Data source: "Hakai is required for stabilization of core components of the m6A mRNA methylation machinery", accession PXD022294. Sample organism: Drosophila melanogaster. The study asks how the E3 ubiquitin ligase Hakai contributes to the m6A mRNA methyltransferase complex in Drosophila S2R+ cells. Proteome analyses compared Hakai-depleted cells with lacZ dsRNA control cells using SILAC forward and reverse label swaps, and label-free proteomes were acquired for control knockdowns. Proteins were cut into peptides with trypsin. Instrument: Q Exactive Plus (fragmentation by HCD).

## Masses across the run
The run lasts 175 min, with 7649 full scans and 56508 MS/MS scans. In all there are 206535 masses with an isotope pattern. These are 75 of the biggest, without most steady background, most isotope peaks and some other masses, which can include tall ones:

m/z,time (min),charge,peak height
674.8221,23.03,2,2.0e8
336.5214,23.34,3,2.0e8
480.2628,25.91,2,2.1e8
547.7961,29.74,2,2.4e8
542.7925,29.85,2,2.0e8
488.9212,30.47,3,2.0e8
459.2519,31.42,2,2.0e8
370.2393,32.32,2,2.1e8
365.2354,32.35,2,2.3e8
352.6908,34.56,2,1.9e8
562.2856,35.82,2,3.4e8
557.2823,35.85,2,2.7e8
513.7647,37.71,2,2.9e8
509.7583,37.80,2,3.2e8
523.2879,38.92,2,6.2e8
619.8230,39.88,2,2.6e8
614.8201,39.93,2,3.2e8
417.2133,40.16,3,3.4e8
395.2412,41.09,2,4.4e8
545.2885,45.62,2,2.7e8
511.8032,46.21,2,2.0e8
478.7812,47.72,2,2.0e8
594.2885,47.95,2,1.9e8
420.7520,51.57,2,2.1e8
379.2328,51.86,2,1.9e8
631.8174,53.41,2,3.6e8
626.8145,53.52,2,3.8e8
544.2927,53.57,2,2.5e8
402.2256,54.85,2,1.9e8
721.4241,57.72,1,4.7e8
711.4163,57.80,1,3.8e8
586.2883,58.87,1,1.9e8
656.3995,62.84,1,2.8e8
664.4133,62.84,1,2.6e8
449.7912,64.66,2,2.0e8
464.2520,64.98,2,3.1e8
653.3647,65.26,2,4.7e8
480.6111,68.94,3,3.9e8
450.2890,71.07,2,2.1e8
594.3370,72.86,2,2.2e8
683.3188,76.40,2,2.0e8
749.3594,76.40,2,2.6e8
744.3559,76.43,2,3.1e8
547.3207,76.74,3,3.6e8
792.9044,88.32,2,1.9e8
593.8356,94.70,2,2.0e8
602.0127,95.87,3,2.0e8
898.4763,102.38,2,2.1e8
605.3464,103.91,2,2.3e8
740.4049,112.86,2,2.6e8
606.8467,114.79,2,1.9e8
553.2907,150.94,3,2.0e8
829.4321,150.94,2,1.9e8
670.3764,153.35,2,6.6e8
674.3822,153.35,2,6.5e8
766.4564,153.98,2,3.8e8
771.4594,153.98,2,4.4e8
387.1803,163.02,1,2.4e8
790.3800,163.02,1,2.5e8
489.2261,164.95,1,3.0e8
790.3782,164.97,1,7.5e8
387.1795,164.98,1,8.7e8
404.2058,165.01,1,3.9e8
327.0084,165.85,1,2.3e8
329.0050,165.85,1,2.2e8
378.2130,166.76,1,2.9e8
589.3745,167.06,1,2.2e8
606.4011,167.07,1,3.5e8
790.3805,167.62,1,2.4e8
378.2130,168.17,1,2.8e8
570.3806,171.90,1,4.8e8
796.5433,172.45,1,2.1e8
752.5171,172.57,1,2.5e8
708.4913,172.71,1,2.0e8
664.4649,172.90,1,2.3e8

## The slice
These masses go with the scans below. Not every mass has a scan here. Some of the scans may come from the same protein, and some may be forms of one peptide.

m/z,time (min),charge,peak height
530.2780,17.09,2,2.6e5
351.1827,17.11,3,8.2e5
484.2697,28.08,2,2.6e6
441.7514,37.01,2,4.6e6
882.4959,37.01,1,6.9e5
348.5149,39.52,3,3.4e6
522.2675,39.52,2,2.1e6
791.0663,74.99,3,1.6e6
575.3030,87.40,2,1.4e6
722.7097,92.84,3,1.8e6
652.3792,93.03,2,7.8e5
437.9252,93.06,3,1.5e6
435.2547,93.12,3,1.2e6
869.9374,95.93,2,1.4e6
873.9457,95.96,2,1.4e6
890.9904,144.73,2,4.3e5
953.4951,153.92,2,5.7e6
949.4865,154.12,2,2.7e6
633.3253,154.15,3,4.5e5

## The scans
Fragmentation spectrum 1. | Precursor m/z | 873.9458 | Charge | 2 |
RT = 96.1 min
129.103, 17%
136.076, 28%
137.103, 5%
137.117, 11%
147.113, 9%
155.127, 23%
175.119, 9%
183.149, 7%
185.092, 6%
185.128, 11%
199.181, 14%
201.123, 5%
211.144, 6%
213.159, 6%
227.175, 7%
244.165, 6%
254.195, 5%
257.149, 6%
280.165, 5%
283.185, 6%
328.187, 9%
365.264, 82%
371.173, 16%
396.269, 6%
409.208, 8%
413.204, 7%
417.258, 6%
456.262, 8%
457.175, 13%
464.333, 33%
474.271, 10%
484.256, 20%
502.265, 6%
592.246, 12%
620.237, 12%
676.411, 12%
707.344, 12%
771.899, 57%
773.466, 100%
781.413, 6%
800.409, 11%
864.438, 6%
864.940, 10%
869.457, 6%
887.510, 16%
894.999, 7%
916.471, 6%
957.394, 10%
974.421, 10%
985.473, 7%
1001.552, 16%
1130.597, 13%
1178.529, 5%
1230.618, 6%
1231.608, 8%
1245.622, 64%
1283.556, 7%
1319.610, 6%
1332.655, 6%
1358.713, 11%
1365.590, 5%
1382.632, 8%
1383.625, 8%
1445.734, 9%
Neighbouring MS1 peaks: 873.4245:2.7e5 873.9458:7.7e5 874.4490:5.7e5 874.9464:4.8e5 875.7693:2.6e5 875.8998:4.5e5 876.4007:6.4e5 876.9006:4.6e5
Annotated peaks: 137.117 y1-H2O, 155.127 y1, 183.149 int(PI-CO), 185.092 int(PS), 201.123 int(SI), 211.144 int(PI), 365.264 y3, 371.173 b4-H2O, 409.208 int(PPDV), 413.204 int(PSID), 464.333 y4, 474.271 a5, 484.256 b5-H2O, 502.265 b5, 676.411 y6, 771.899 y14++, 773.466 y7, 800.409 y15++, 864.940 p-H2O++, 887.510 y8, 957.394 b9-NH3, 974.421 b9, 1001.552 y9, 1130.597 y10, 1245.622 y11, 1283.556 b12, 1358.713 y12, 1365.590 b13-NH3, 1382.632 b13, 1383.625 b13 iso1, 1445.734 y13
Rank 1: FGPSIDENNPPDVPIK[Label:13C(6)15N(2)], firm
Source protein: Putative tRNA pseudouridine synthase Pus10 (Pus10, Q9VPK7)

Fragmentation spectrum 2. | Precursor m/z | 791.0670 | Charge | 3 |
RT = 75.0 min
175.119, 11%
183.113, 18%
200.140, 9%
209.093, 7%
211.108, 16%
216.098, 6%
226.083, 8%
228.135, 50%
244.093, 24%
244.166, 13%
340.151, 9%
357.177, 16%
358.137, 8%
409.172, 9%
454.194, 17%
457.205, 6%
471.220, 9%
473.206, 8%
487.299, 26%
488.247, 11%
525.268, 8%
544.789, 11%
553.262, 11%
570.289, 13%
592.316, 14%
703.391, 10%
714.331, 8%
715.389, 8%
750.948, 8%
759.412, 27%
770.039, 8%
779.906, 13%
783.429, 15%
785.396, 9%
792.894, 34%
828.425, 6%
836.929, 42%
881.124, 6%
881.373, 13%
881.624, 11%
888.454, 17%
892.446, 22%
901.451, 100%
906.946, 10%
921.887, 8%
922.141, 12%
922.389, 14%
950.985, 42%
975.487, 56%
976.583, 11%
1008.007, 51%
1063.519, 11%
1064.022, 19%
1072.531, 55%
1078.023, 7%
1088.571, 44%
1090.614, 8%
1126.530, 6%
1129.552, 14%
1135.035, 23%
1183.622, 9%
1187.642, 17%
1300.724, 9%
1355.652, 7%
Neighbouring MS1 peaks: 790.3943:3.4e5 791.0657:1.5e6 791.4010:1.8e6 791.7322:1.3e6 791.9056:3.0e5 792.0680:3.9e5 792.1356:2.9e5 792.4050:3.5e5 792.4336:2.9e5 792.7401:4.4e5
Annotated peaks: 175.119 y1, 200.140 a2, 211.108 b2-NH3, 216.098 int(SQ), 226.083 int(NE-H2O), 228.135 b2, 244.093 int(NE), 340.151 b3-NH3, 357.177 b3, 358.137 int(NEN), 454.194 b4-NH3, 457.205 int(NENV), 471.220 b4, 487.299 y4, 488.247 y9++, 544.789 y10++, 553.262 b5-NH3, 570.289 b5, 715.389 y13++, 759.412 y7, 779.906 y14++, 785.396 p-NH3+++, 836.929 y15++, 888.454 y8, 892.446 y16-H2O++, 901.451 y16++, 950.985 y17++, 975.487 y9, 1008.007 y18++, 1063.519 y19-H2O++, 1064.022 y19-NH3++, 1072.531 y19++, 1088.571 y10, 1129.552 y20++, 1187.642 y11, 1300.724 y12
Rank 1: LNENVENEELVISEGSQPSKR, firm
Source protein: Putative tRNA pseudouridine synthase Pus10 (Pus10, Q9VPK7)

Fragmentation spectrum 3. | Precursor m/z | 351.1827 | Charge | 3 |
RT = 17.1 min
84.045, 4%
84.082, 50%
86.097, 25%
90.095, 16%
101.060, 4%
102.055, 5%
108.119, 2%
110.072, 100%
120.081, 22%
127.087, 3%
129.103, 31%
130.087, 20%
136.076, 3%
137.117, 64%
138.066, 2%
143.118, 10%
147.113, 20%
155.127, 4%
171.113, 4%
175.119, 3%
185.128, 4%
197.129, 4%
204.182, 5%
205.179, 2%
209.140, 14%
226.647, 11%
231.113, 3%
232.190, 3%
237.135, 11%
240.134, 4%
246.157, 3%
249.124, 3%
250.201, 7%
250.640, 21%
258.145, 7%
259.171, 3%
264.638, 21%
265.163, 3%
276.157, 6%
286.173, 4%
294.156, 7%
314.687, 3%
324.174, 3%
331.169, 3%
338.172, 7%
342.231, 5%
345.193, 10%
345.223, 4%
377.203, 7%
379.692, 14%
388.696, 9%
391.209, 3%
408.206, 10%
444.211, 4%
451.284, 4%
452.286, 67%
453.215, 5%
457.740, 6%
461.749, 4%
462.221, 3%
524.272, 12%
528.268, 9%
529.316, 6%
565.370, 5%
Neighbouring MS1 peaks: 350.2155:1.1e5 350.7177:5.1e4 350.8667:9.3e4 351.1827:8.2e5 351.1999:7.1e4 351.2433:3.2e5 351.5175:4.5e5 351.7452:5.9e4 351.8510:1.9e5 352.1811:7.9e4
Annotated peaks: 84.045 imm. E-H2O, 84.082 imm. K-NH3, 102.055 imm. E, 110.072 imm. H, 120.081 imm. F, 129.103 y1-H2O, 130.087 y1-NH3, 147.113 y1, 209.140 a2, 231.113 int(FT-H2O), 237.135 b2, 249.124 int(FT), 258.145 y2-H2O, 264.638 b5++, 276.157 y2, 294.156 b3, 331.169 y5++, 338.172 b6++, 377.203 y3, 379.692 y6++, 388.696 b7++, 391.209 b4, 408.206 y7++, 444.211 b8-H2O++, 453.215 b8++, 457.740 y8++, 524.272 y4, 528.268 b5
Rank 1: HVGPHFTEK, firm
Source protein: Putative tRNA pseudouridine synthase Pus10 (Pus10, Q9VPK7)

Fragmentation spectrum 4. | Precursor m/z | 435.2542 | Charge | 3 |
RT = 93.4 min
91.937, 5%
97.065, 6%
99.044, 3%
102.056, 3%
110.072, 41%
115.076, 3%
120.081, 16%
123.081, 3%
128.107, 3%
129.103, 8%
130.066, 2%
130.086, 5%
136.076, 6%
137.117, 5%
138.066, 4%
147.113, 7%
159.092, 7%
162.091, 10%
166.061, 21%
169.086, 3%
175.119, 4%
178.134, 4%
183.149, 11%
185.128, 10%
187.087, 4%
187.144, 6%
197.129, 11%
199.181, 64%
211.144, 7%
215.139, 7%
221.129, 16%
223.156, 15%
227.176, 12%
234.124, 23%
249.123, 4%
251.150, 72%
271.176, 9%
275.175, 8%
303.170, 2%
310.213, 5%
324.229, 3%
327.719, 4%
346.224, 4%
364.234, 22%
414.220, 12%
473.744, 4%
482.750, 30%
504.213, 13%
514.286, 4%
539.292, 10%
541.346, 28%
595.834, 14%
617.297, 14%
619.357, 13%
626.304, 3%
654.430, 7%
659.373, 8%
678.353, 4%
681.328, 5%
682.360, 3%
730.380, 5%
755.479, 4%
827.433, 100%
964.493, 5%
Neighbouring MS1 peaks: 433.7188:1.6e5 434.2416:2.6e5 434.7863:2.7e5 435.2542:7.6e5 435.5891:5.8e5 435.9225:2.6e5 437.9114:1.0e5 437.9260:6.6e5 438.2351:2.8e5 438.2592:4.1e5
Annotated peaks: 102.056 imm. E, 110.072 imm. H, 129.103 y1-H2O, 130.086 y1-NH3, 147.113 y1, 183.149 int(PI-CO), 199.181 a2, 211.144 int(PI), 223.156 int(LH-CO), 227.176 b2, 251.150 int(LH), 324.229 int(PII), 364.234 int(ILH), 414.220 y6++, 473.744 y7-H2O++, 482.750 y7++, 504.213 y3, 539.292 y8++, 595.834 y9++, 617.297 y4, 681.328 int(PIIC[Nethylmaleimide]E), 730.380 y5, 827.433 y6, 964.493 y7
Rank 1: LILHPIIC[Nethylmaleimide]EK, firm
Source protein: Putative tRNA pseudouridine synthase Pus10 (Pus10, Q9VPK7)

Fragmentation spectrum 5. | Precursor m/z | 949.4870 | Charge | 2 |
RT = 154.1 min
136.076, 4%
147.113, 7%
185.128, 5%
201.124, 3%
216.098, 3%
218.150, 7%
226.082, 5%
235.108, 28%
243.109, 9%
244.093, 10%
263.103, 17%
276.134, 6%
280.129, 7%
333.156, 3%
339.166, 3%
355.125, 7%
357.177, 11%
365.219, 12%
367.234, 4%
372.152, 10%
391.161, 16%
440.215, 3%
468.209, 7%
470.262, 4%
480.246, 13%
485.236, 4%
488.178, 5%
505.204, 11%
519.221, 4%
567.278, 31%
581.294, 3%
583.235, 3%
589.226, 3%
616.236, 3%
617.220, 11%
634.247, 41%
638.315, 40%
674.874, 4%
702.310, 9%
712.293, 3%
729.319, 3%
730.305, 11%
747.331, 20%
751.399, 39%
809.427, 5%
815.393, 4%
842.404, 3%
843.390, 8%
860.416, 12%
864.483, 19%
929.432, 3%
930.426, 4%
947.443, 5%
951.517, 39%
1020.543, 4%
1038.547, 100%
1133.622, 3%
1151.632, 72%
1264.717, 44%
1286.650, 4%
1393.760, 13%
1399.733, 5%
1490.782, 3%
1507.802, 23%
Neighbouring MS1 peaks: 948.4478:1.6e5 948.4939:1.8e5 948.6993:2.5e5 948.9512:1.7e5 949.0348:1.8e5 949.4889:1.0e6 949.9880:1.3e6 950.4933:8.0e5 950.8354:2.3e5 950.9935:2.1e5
Annotated peaks: 147.113 y1, 185.128 int(LA), 201.124 y2-NH3, 216.098 int(NE-CO), 218.150 y2, 226.082 int(NE-H2O), 235.108 a2, 243.109 int(QN), 244.093 int(NE), 263.103 b2, 276.134 int(FQ), 339.166 int(NEL-H2O), 357.177 int(NEL), 365.219 y3, 372.152 int(QNE), 391.161 b3, 470.262 int(NELL), 480.246 y4, 485.236 int(QNEL), 488.178 b4-NH3, 505.204 b4, 519.221 int(FQNE), 567.278 y5, 616.236 b5-H2O, 617.220 b5-NH3, 634.247 b5, 638.315 y6, 729.319 b6-H2O, 730.305 b6-NH3, 747.331 b6, 751.399 y7, 809.427 y15-H2O++, 842.404 b7-H2O, 843.390 b7-NH3, 860.416 b7, 864.483 y8, 929.432 b8-H2O, 930.426 b8-NH3, 947.443 b8, 951.517 y9, 1020.543 y10-H2O, 1038.547 y10, 1133.622 y11-H2O, 1151.632 y11, 1264.717 y12, 1393.760 y13, 1490.782 y14-NH3, 1507.802 y14
Rank 1: DFQNELLSSILASDFAK, firm
Source protein: Putative tRNA pseudouridine synthase Pus10 (Pus10, Q9VPK7)

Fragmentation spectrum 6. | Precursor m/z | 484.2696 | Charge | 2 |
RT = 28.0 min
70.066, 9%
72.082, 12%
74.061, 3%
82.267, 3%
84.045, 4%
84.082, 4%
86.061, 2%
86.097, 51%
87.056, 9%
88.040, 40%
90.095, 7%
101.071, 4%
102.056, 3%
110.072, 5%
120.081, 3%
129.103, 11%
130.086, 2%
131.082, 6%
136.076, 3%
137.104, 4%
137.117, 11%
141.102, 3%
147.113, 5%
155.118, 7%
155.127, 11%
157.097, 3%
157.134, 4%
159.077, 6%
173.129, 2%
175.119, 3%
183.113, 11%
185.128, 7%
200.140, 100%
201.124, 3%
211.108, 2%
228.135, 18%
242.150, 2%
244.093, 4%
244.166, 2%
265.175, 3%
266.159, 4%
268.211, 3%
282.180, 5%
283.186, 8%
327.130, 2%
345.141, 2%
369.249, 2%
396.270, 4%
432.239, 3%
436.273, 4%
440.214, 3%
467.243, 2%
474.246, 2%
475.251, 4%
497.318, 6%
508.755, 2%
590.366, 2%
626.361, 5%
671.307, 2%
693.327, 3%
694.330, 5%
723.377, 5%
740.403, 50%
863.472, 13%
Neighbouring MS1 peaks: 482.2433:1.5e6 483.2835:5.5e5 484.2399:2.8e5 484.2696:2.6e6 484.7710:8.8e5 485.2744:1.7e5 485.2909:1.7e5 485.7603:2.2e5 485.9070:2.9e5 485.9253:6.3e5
Annotated peaks: 74.061 imm. T, 84.045 imm. E-H2O, 86.097 imm. L/I, 87.056 a1, 101.071 imm. Q, 102.056 imm. E, 137.117 y1-H2O, 155.127 y1, 200.140 a2, 211.108 b2-NH3, 228.135 b2, 242.150 int(LQ), 244.093 int(NE), 265.175 y2-H2O, 266.159 y2-NH3, 283.186 y2, 327.130 int(NET-H2O), 345.141 int(NET), 396.270 y3, 497.318 y4, 626.361 y5, 723.377 y6-NH3, 740.403 y6
Rank 1: NINETLQK[Label:13C(6)15N(2)], firm
Source protein: Putative tRNA pseudouridine synthase Pus10 (Pus10, Q9VPK7)

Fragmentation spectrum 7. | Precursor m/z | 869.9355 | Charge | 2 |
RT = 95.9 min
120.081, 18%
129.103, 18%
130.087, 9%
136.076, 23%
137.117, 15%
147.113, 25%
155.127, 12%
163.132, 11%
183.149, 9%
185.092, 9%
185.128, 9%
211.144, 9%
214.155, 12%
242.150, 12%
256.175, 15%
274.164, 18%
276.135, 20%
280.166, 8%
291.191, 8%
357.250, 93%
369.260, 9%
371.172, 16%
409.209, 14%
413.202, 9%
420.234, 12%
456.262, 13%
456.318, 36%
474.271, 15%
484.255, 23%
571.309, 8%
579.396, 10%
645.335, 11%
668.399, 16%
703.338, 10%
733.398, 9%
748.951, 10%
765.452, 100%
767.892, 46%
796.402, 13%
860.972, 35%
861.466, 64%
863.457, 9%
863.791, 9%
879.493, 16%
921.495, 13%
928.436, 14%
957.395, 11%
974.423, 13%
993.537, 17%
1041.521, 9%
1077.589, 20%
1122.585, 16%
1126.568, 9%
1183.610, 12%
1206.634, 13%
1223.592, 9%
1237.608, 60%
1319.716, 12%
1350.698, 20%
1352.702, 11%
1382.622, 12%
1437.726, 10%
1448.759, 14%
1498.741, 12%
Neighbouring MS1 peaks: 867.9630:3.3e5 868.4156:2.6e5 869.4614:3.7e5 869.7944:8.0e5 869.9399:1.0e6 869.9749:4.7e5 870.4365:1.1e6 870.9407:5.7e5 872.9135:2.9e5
Against scan 1, the neutral mass is about 8.02 Da lighter. Recurring here: scan 1's b9 and b13. Shifted by that mass: scan 1's y3 to 357.250, y4 to 456.318, y6 to 668.399, y7 to 765.452, y8 to 879.493.
Annotated peaks: 120.081 imm. F, 129.103 y1-H2O, 130.087 y1-NH3, 147.113 y1, 183.149 int(PI-CO), 185.092 int(PS), 211.144 int(PI), 357.250 y3, 371.172 b4-H2O, 409.209 int(PPDV), 413.202 int(PSID), 456.318 y4, 484.255 b5-H2O, 668.399 y6, 765.452 y7, 767.892 y14++, 796.402 y15++, 879.493 y8, 957.395 b9-NH3, 974.423 b9, 993.537 y9, 1122.585 y10, 1237.608 y11, 1350.698 y12, 1382.622 b13, 1437.726 y13
Rank 1: FGPSIDENNPPDVPIK, firm
Source protein: Putative tRNA pseudouridine synthase Pus10 (Pus10, Q9VPK7)

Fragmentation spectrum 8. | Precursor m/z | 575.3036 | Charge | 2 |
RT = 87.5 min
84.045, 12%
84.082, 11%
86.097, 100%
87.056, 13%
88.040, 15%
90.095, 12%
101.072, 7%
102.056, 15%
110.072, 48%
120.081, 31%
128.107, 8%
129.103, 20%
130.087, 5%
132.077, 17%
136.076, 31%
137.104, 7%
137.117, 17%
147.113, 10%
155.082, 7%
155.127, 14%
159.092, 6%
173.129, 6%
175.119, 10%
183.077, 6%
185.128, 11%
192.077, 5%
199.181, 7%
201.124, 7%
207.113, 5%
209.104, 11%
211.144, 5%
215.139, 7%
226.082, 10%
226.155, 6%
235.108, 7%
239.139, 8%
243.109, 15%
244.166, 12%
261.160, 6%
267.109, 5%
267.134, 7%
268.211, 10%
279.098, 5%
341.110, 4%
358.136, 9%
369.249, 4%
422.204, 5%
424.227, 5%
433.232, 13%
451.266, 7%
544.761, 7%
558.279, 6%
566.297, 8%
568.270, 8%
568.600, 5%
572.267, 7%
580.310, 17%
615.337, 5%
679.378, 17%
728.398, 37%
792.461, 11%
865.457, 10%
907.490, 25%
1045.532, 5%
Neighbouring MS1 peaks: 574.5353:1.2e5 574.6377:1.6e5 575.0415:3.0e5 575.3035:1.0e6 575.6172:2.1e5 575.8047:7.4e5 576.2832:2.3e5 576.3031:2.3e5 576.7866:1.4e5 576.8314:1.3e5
Annotated peaks: 84.045 imm. E-H2O, 86.097 imm. L/I, 87.056 a1, 88.040 imm. D, 101.072 imm. Q, 102.056 imm. E, 136.076 imm. Y, 175.119 y1, 226.082 b2-NH3, 243.109 b2, 341.110 b3-NH3, 358.136 b3, 451.266 y3, 566.297 p-H2O++, 580.310 y4, 679.378 y5, 792.461 y6, 907.490 y7
Rank 1: NQDLVEYLR, good
Source protein: Putative tRNA pseudouridine synthase Pus10 (Pus10, Q9VPK7)

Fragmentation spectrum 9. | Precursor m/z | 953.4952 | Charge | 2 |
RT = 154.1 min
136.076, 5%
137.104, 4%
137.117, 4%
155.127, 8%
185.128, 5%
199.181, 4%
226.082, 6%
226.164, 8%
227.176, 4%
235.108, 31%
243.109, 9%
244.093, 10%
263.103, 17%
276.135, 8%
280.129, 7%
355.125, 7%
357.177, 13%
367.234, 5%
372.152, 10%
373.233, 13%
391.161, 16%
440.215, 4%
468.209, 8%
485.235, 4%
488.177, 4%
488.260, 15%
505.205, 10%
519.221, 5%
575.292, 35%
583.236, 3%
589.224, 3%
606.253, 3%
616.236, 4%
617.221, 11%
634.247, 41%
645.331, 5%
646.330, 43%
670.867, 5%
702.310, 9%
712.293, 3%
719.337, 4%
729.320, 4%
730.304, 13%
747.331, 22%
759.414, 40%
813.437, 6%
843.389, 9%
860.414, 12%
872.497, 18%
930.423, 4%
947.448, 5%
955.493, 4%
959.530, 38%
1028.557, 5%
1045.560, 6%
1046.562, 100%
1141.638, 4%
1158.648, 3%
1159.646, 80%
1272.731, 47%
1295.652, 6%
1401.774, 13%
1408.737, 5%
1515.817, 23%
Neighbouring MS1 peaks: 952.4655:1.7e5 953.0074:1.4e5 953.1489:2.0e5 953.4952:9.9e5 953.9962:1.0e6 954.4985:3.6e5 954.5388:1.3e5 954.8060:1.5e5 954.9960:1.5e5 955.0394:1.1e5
Compared with scan 5, the neutral mass is about 8.02 Da heavier. Shared peaks include that scan's b2, b3, b4, b5, b6, b7 and b8. Moved by the same mass: that scan's y1 to 155.127, y2 to 226.164, y3 to 373.233, y4 to 488.260, y5 to 575.292.
Annotated peaks: 137.117 y1-H2O, 155.127 y1, 185.128 int(LA), 199.181 int(LL-CO), 226.082 int(NE-H2O), 226.164 y2, 227.176 int(LL), 235.108 a2, 243.109 int(QN), 244.093 int(NE), 263.103 b2, 276.135 int(FQ), 357.177 int(NEL), 372.152 int(QNE), 373.233 y3, 391.161 b3, 485.235 int(QNEL), 488.177 b4-NH3, 488.260 y4, 505.205 b4, 519.221 int(FQNE), 575.292 y5, 606.253 a5, 616.236 b5-H2O, 617.221 b5-NH3, 634.247 b5, 646.330 y6, 719.337 a6, 729.320 b6-H2O, 730.304 b6-NH3, 747.331 b6, 759.414 y7, 813.437 y15-H2O++, 843.389 b7-NH3, 860.414 b7, 872.497 y8, 930.423 b8-NH3, 947.448 b8, 959.530 y9, 1028.557 y10-H2O, 1046.562 y10, 1141.638 y11-H2O, 1159.646 y11, 1272.731 y12, 1401.774 y13, 1515.817 y14
Rank 1: DFQNELLSSILASDFAK[Label:13C(6)15N(2)], firm
Source protein: Putative tRNA pseudouridine synthase Pus10 (Pus10, Q9VPK7)

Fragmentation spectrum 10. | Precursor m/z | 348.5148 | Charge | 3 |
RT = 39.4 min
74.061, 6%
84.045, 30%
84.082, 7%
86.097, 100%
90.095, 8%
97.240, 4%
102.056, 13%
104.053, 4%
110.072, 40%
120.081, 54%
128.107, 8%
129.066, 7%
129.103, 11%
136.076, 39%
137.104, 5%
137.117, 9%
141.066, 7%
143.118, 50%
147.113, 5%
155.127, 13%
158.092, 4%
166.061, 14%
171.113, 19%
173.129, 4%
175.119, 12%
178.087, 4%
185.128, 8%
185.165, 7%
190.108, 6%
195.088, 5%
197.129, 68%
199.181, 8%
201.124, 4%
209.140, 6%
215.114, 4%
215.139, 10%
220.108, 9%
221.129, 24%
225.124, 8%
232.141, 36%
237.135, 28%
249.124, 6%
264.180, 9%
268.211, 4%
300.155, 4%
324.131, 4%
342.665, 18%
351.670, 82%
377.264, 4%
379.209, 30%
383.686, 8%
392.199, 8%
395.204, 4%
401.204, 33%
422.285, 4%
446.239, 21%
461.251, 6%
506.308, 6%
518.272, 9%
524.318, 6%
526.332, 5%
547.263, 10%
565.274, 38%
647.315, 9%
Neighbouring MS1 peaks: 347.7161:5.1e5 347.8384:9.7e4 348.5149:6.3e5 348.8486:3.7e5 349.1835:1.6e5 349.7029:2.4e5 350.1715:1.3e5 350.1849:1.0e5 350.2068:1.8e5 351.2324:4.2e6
Annotated peaks: 84.045 imm. E-H2O, 86.097 imm. L/I, 102.056 a1, 110.072 imm. H, 120.081 imm. F, 158.092 y1-NH3, 175.119 y1, 190.108 y3++, 195.088 int(HG), 209.140 int(VH-CO), 215.114 y2-NH3, 215.139 a2, 225.124 b2-H2O, 232.141 y2, 237.135 int(VH), 324.131 int(HGE), 342.665 y6-H2O++, 351.670 y6++, 379.209 y3, 392.199 y7-H2O++, 401.204 y7++, 461.251 b4-H2O, 518.272 b5-H2O, 547.263 y5-H2O, 565.274 y5, 647.315 b6-H2O
Rank 1: ELVHGEFGR, firm
Source protein: Putative tRNA pseudouridine synthase Pus10 (Pus10, Q9VPK7)

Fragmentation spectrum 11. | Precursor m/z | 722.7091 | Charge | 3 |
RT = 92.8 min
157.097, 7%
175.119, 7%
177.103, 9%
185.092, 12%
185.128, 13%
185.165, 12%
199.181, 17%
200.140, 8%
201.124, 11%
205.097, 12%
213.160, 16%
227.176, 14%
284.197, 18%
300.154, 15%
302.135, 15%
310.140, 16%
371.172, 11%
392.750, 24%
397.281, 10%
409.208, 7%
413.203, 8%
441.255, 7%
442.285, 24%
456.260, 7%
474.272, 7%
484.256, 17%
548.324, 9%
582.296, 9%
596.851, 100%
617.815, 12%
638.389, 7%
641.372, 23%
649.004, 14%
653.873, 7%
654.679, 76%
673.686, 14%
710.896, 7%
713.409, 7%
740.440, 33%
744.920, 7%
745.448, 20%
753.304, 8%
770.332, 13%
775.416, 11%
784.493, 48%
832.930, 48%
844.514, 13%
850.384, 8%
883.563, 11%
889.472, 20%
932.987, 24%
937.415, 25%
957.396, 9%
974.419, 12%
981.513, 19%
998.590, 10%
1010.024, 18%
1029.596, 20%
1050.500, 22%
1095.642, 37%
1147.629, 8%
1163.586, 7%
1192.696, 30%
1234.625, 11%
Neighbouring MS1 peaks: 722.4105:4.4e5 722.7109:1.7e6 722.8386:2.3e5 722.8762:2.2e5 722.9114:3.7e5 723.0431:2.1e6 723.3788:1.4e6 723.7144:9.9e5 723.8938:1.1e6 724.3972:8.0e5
Against scan 7, the neutral mass is about 427.25 Da heavier. Recurring here: scan 7's b9. Moved by the same mass, divided by the ion's charge: scan 7's y3 to 784.493 (y7 here), y4 to 883.563 (y8 here), y6 to 1095.642 (y10 here), y7 to 1192.696 (y11 here), y14++ to 981.513 (y18++ here).
Annotated peaks: 157.097 int(PS-CO), 177.103 a2, 185.092 int(PS), 201.124 int(SI), 205.097 b2, 300.154 int(EAV), 310.140 int(PPD), 371.172 b4-H2O, 392.750 y7++, 409.208 int(PPDV), 413.203 int(PSID), 442.285 y8++, 484.256 b5-H2O, 548.324 y10++, 596.851 y11++, 638.389 int(PIKEAV), 653.873 y12++, 654.679 y18+++, 673.686 y19+++, 710.896 y13++, 775.416 y14++, 784.493 y7, 832.930 y15++, 883.563 y8, 889.472 y16++, 932.987 y17++, 957.396 b9-NH3, 974.419 b9, 981.513 y18++, 998.590 y9, 1010.024 y19++, 1095.642 y10, 1192.696 y11
Rank 1: FGPSIDENNPPDVPIKEAVK, firm
Source protein: Putative tRNA pseudouridine synthase Pus10 (Pus10, Q9VPK7)

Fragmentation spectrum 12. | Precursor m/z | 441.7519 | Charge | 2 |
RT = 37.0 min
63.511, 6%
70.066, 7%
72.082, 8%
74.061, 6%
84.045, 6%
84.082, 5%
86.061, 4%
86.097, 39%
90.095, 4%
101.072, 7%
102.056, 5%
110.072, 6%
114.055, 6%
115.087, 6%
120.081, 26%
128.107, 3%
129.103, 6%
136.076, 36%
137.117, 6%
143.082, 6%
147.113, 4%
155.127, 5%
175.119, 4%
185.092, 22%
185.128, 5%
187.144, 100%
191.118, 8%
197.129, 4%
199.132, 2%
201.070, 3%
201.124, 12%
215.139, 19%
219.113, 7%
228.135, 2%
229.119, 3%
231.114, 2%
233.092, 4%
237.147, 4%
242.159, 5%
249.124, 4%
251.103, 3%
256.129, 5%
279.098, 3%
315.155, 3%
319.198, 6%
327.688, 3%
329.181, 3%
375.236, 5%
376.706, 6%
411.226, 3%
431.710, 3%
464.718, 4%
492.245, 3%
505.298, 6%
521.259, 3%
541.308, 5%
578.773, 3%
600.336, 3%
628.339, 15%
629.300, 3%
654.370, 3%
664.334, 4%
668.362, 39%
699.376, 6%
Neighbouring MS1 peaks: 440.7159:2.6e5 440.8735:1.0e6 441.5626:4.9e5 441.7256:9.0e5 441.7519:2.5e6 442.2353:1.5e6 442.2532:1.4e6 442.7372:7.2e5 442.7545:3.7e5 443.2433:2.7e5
Annotated peaks: 72.082 imm. V, 74.061 a1, 84.082 imm. K-NH3, 86.097 imm. L/I, 129.103 y1-H2O, 136.076 imm. Y, 147.113 y1, 187.144 a2, 197.129 b2-H2O, 201.124 y2-NH3, 215.139 b2, 233.092 int(YS-H2O), 251.103 int(YS), 319.198 y3, 505.298 y5, 668.362 y6
Rank 1: TIYSVTAK, good
Source protein: Putative tRNA pseudouridine synthase Pus10 (Pus10, Q9VPK7)

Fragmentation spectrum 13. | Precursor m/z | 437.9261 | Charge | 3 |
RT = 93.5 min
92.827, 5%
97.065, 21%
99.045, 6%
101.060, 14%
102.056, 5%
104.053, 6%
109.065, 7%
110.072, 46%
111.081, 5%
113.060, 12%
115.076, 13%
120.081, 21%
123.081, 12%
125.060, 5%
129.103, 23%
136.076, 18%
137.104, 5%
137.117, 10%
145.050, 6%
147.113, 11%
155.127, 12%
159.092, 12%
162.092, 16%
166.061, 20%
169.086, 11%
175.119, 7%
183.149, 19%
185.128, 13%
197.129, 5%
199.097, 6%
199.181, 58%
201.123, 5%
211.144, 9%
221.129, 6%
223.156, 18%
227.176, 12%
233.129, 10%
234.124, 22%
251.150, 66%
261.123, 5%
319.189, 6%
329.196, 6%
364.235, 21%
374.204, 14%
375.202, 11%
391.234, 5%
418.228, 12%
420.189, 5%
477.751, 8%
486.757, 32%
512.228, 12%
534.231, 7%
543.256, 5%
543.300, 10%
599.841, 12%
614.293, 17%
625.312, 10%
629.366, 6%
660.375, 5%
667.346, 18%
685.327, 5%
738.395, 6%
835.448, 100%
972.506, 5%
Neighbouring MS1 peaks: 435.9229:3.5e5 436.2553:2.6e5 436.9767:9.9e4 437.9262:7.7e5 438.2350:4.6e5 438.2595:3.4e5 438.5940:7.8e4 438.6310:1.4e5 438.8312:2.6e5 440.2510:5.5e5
Compared with scan 4, the neutral mass is about 8.02 Da heavier. Recurring here: scan 4's b2. Moved by the same mass: scan 4's y1 to 155.127, y3 to 512.228, y4 to 625.312, y5 to 738.395, y6 to 835.448.
Annotated peaks: 102.056 imm. E, 110.072 imm. H, 137.117 y1-H2O, 155.127 y1, 199.181 a2, 227.176 b2, 364.235 int(ILH), 418.228 y6++, 477.751 y7-H2O++, 486.757 y7++, 512.228 y3, 543.300 y8++, 599.841 y9++, 625.312 y4, 738.395 y5, 835.448 y6, 972.506 y7
Rank 1: LILHPIIC[Nethylmaleimide]EK[Label:13C(6)15N(2)], firm
Source protein: Putative tRNA pseudouridine synthase Pus10 (Pus10, Q9VPK7)

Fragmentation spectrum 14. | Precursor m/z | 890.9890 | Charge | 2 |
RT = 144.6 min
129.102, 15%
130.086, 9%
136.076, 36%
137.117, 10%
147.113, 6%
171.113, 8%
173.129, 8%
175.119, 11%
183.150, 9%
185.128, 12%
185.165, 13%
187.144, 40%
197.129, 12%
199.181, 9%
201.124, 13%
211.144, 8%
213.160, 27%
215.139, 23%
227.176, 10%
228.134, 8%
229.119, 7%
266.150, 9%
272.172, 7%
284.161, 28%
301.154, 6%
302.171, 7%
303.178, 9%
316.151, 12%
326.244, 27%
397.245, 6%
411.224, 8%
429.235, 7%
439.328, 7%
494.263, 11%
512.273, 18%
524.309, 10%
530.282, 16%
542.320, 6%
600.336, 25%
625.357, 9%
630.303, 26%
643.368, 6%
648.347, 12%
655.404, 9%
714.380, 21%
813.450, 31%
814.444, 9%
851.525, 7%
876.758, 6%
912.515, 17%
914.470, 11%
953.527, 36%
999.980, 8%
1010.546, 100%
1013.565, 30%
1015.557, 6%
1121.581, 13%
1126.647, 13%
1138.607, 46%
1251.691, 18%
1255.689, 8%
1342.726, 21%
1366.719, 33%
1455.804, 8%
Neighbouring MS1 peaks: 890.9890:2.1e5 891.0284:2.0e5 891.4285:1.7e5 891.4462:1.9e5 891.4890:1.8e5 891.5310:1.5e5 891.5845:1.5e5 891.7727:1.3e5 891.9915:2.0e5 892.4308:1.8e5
Annotated peaks: 171.113 int(VA), 173.129 int(SI-CO), 175.119 y1, 183.150 int(PL-CO), 187.144 a2, 197.129 b2-H2O, 199.181 int(LI-CO), 201.124 int(SI), 211.144 int(PL), 215.139 b2, 227.176 int(LI), 228.134 int(VAG), 229.119 int(ID), 284.161 b3-H2O, 302.171 b3, 303.178 y3, 316.151 int(SID), 397.245 b4-H2O, 429.235 int(SIDL), 512.273 b5-H2O, 530.282 b5, 625.357 b6-H2O, 630.303 y5, 643.368 b6, 953.527 y8, 1010.546 y9, 1121.581 y10-NH3, 1138.607 y10, 1251.691 y11, 1366.719 y12
Rank 1: LTSIDLQGPLIC[Nethylmaleimide]VAGR, firm
Source protein: Putative tRNA pseudouridine synthase Pus10 (Pus10, Q9VPK7)
Probably co-isolated: VLIISELTVVNPGAEVK, 2+, precursor 891.03. Ions: 147.113 y1, 213.160 b2, 326.244 b3, 439.328 b4, 600.336 y6, 655.404 b6, 714.380 y7, 813.450 y8, 912.515 y9, 1013.565 y10, 1126.647 y11, 1255.689 y12, 1342.726 y13, 1455.804 y14

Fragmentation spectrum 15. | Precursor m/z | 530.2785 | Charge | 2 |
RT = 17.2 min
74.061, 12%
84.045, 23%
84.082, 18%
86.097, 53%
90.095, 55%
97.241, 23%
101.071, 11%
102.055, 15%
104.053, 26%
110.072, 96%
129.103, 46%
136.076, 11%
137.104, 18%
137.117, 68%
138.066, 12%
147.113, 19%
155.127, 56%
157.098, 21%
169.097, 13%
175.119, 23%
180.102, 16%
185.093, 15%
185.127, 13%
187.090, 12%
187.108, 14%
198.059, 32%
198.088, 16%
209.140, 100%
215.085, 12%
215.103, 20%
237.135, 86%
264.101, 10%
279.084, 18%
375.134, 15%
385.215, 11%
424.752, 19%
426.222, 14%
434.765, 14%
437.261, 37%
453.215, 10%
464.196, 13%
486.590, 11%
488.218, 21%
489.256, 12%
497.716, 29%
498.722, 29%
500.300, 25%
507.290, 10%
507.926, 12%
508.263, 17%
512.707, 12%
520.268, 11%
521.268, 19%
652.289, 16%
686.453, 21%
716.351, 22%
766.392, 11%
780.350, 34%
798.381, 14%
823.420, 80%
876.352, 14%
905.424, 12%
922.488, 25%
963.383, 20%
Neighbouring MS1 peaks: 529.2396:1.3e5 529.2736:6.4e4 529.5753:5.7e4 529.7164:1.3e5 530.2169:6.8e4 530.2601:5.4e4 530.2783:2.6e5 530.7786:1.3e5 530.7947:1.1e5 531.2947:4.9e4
Relative to scan 3, the neutral mass is about 8.02 Da heavier. The peaks in common include scan 3's b2 and b8++. Moved by the same mass: scan 3's y1 to 155.127, y3 to 385.215.
Annotated peaks: 74.061 imm. T, 84.045 imm. E-H2O, 102.055 imm. E, 110.072 imm. H, 137.117 y1-H2O, 155.127 y1, 209.140 a2, 237.135 b2, 385.215 y3, 453.215 b8++, 521.268 p-H2O++, 766.392 y6, 823.420 y7, 905.424 b8, 922.488 y8
Rank 1: HVGPHFTEK[Label:13C(6)15N(2)], firm
Source protein: Putative tRNA pseudouridine synthase Pus10 (Pus10, Q9VPK7)

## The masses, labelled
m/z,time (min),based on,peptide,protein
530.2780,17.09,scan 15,HVGPHFTEK[Label:13C(6)15N(2)],Pus10
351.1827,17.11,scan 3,HVGPHFTEK,Pus10
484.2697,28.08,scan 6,NINETLQK[Label:13C(6)15N(2)],Pus10
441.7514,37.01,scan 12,TIYSVTAK,Pus10
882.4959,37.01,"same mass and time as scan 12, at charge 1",TIYSVTAK,Pus10
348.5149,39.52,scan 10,ELVHGEFGR,Pus10
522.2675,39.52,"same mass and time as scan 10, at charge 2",ELVHGEFGR,Pus10
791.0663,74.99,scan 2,LNENVENEELVISEGSQPSKR,Pus10
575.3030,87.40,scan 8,NQDLVEYLR,Pus10
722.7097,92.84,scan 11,FGPSIDENNPPDVPIKEAVK,Pus10
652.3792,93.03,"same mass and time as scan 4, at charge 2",LILHPIIC[Nethylmaleimide]EK,Pus10
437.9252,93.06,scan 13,LILHPIIC[Nethylmaleimide]EK[Label:13C(6)15N(2)],Pus10
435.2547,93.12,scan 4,LILHPIIC[Nethylmaleimide]EK,Pus10
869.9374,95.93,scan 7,FGPSIDENNPPDVPIK,Pus10
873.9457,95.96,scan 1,FGPSIDENNPPDVPIK[Label:13C(6)15N(2)],Pus10
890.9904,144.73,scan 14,LTSIDLQGPLIC[Nethylmaleimide]VAGR,Pus10
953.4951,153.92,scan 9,DFQNELLSSILASDFAK[Label:13C(6)15N(2)],Pus10
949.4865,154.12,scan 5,DFQNELLSSILASDFAK,Pus10
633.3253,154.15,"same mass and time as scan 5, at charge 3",DFQNELLSSILASDFAK,Pus10

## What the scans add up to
- Scans 1, 2, 3, 4, 5, 6, 7, 8, 9, 10, 11, 12, 13, 14 and 15: 11 peptides of Putative tRNA pseudouridine synthase Pus10 (Pus10, Q9VPK7). These scans cover residues 3-11, 33-40, 45-65, 81-97, 128-157, 241-256, 288-296, 424-431 and 454-462 of its 500 residues.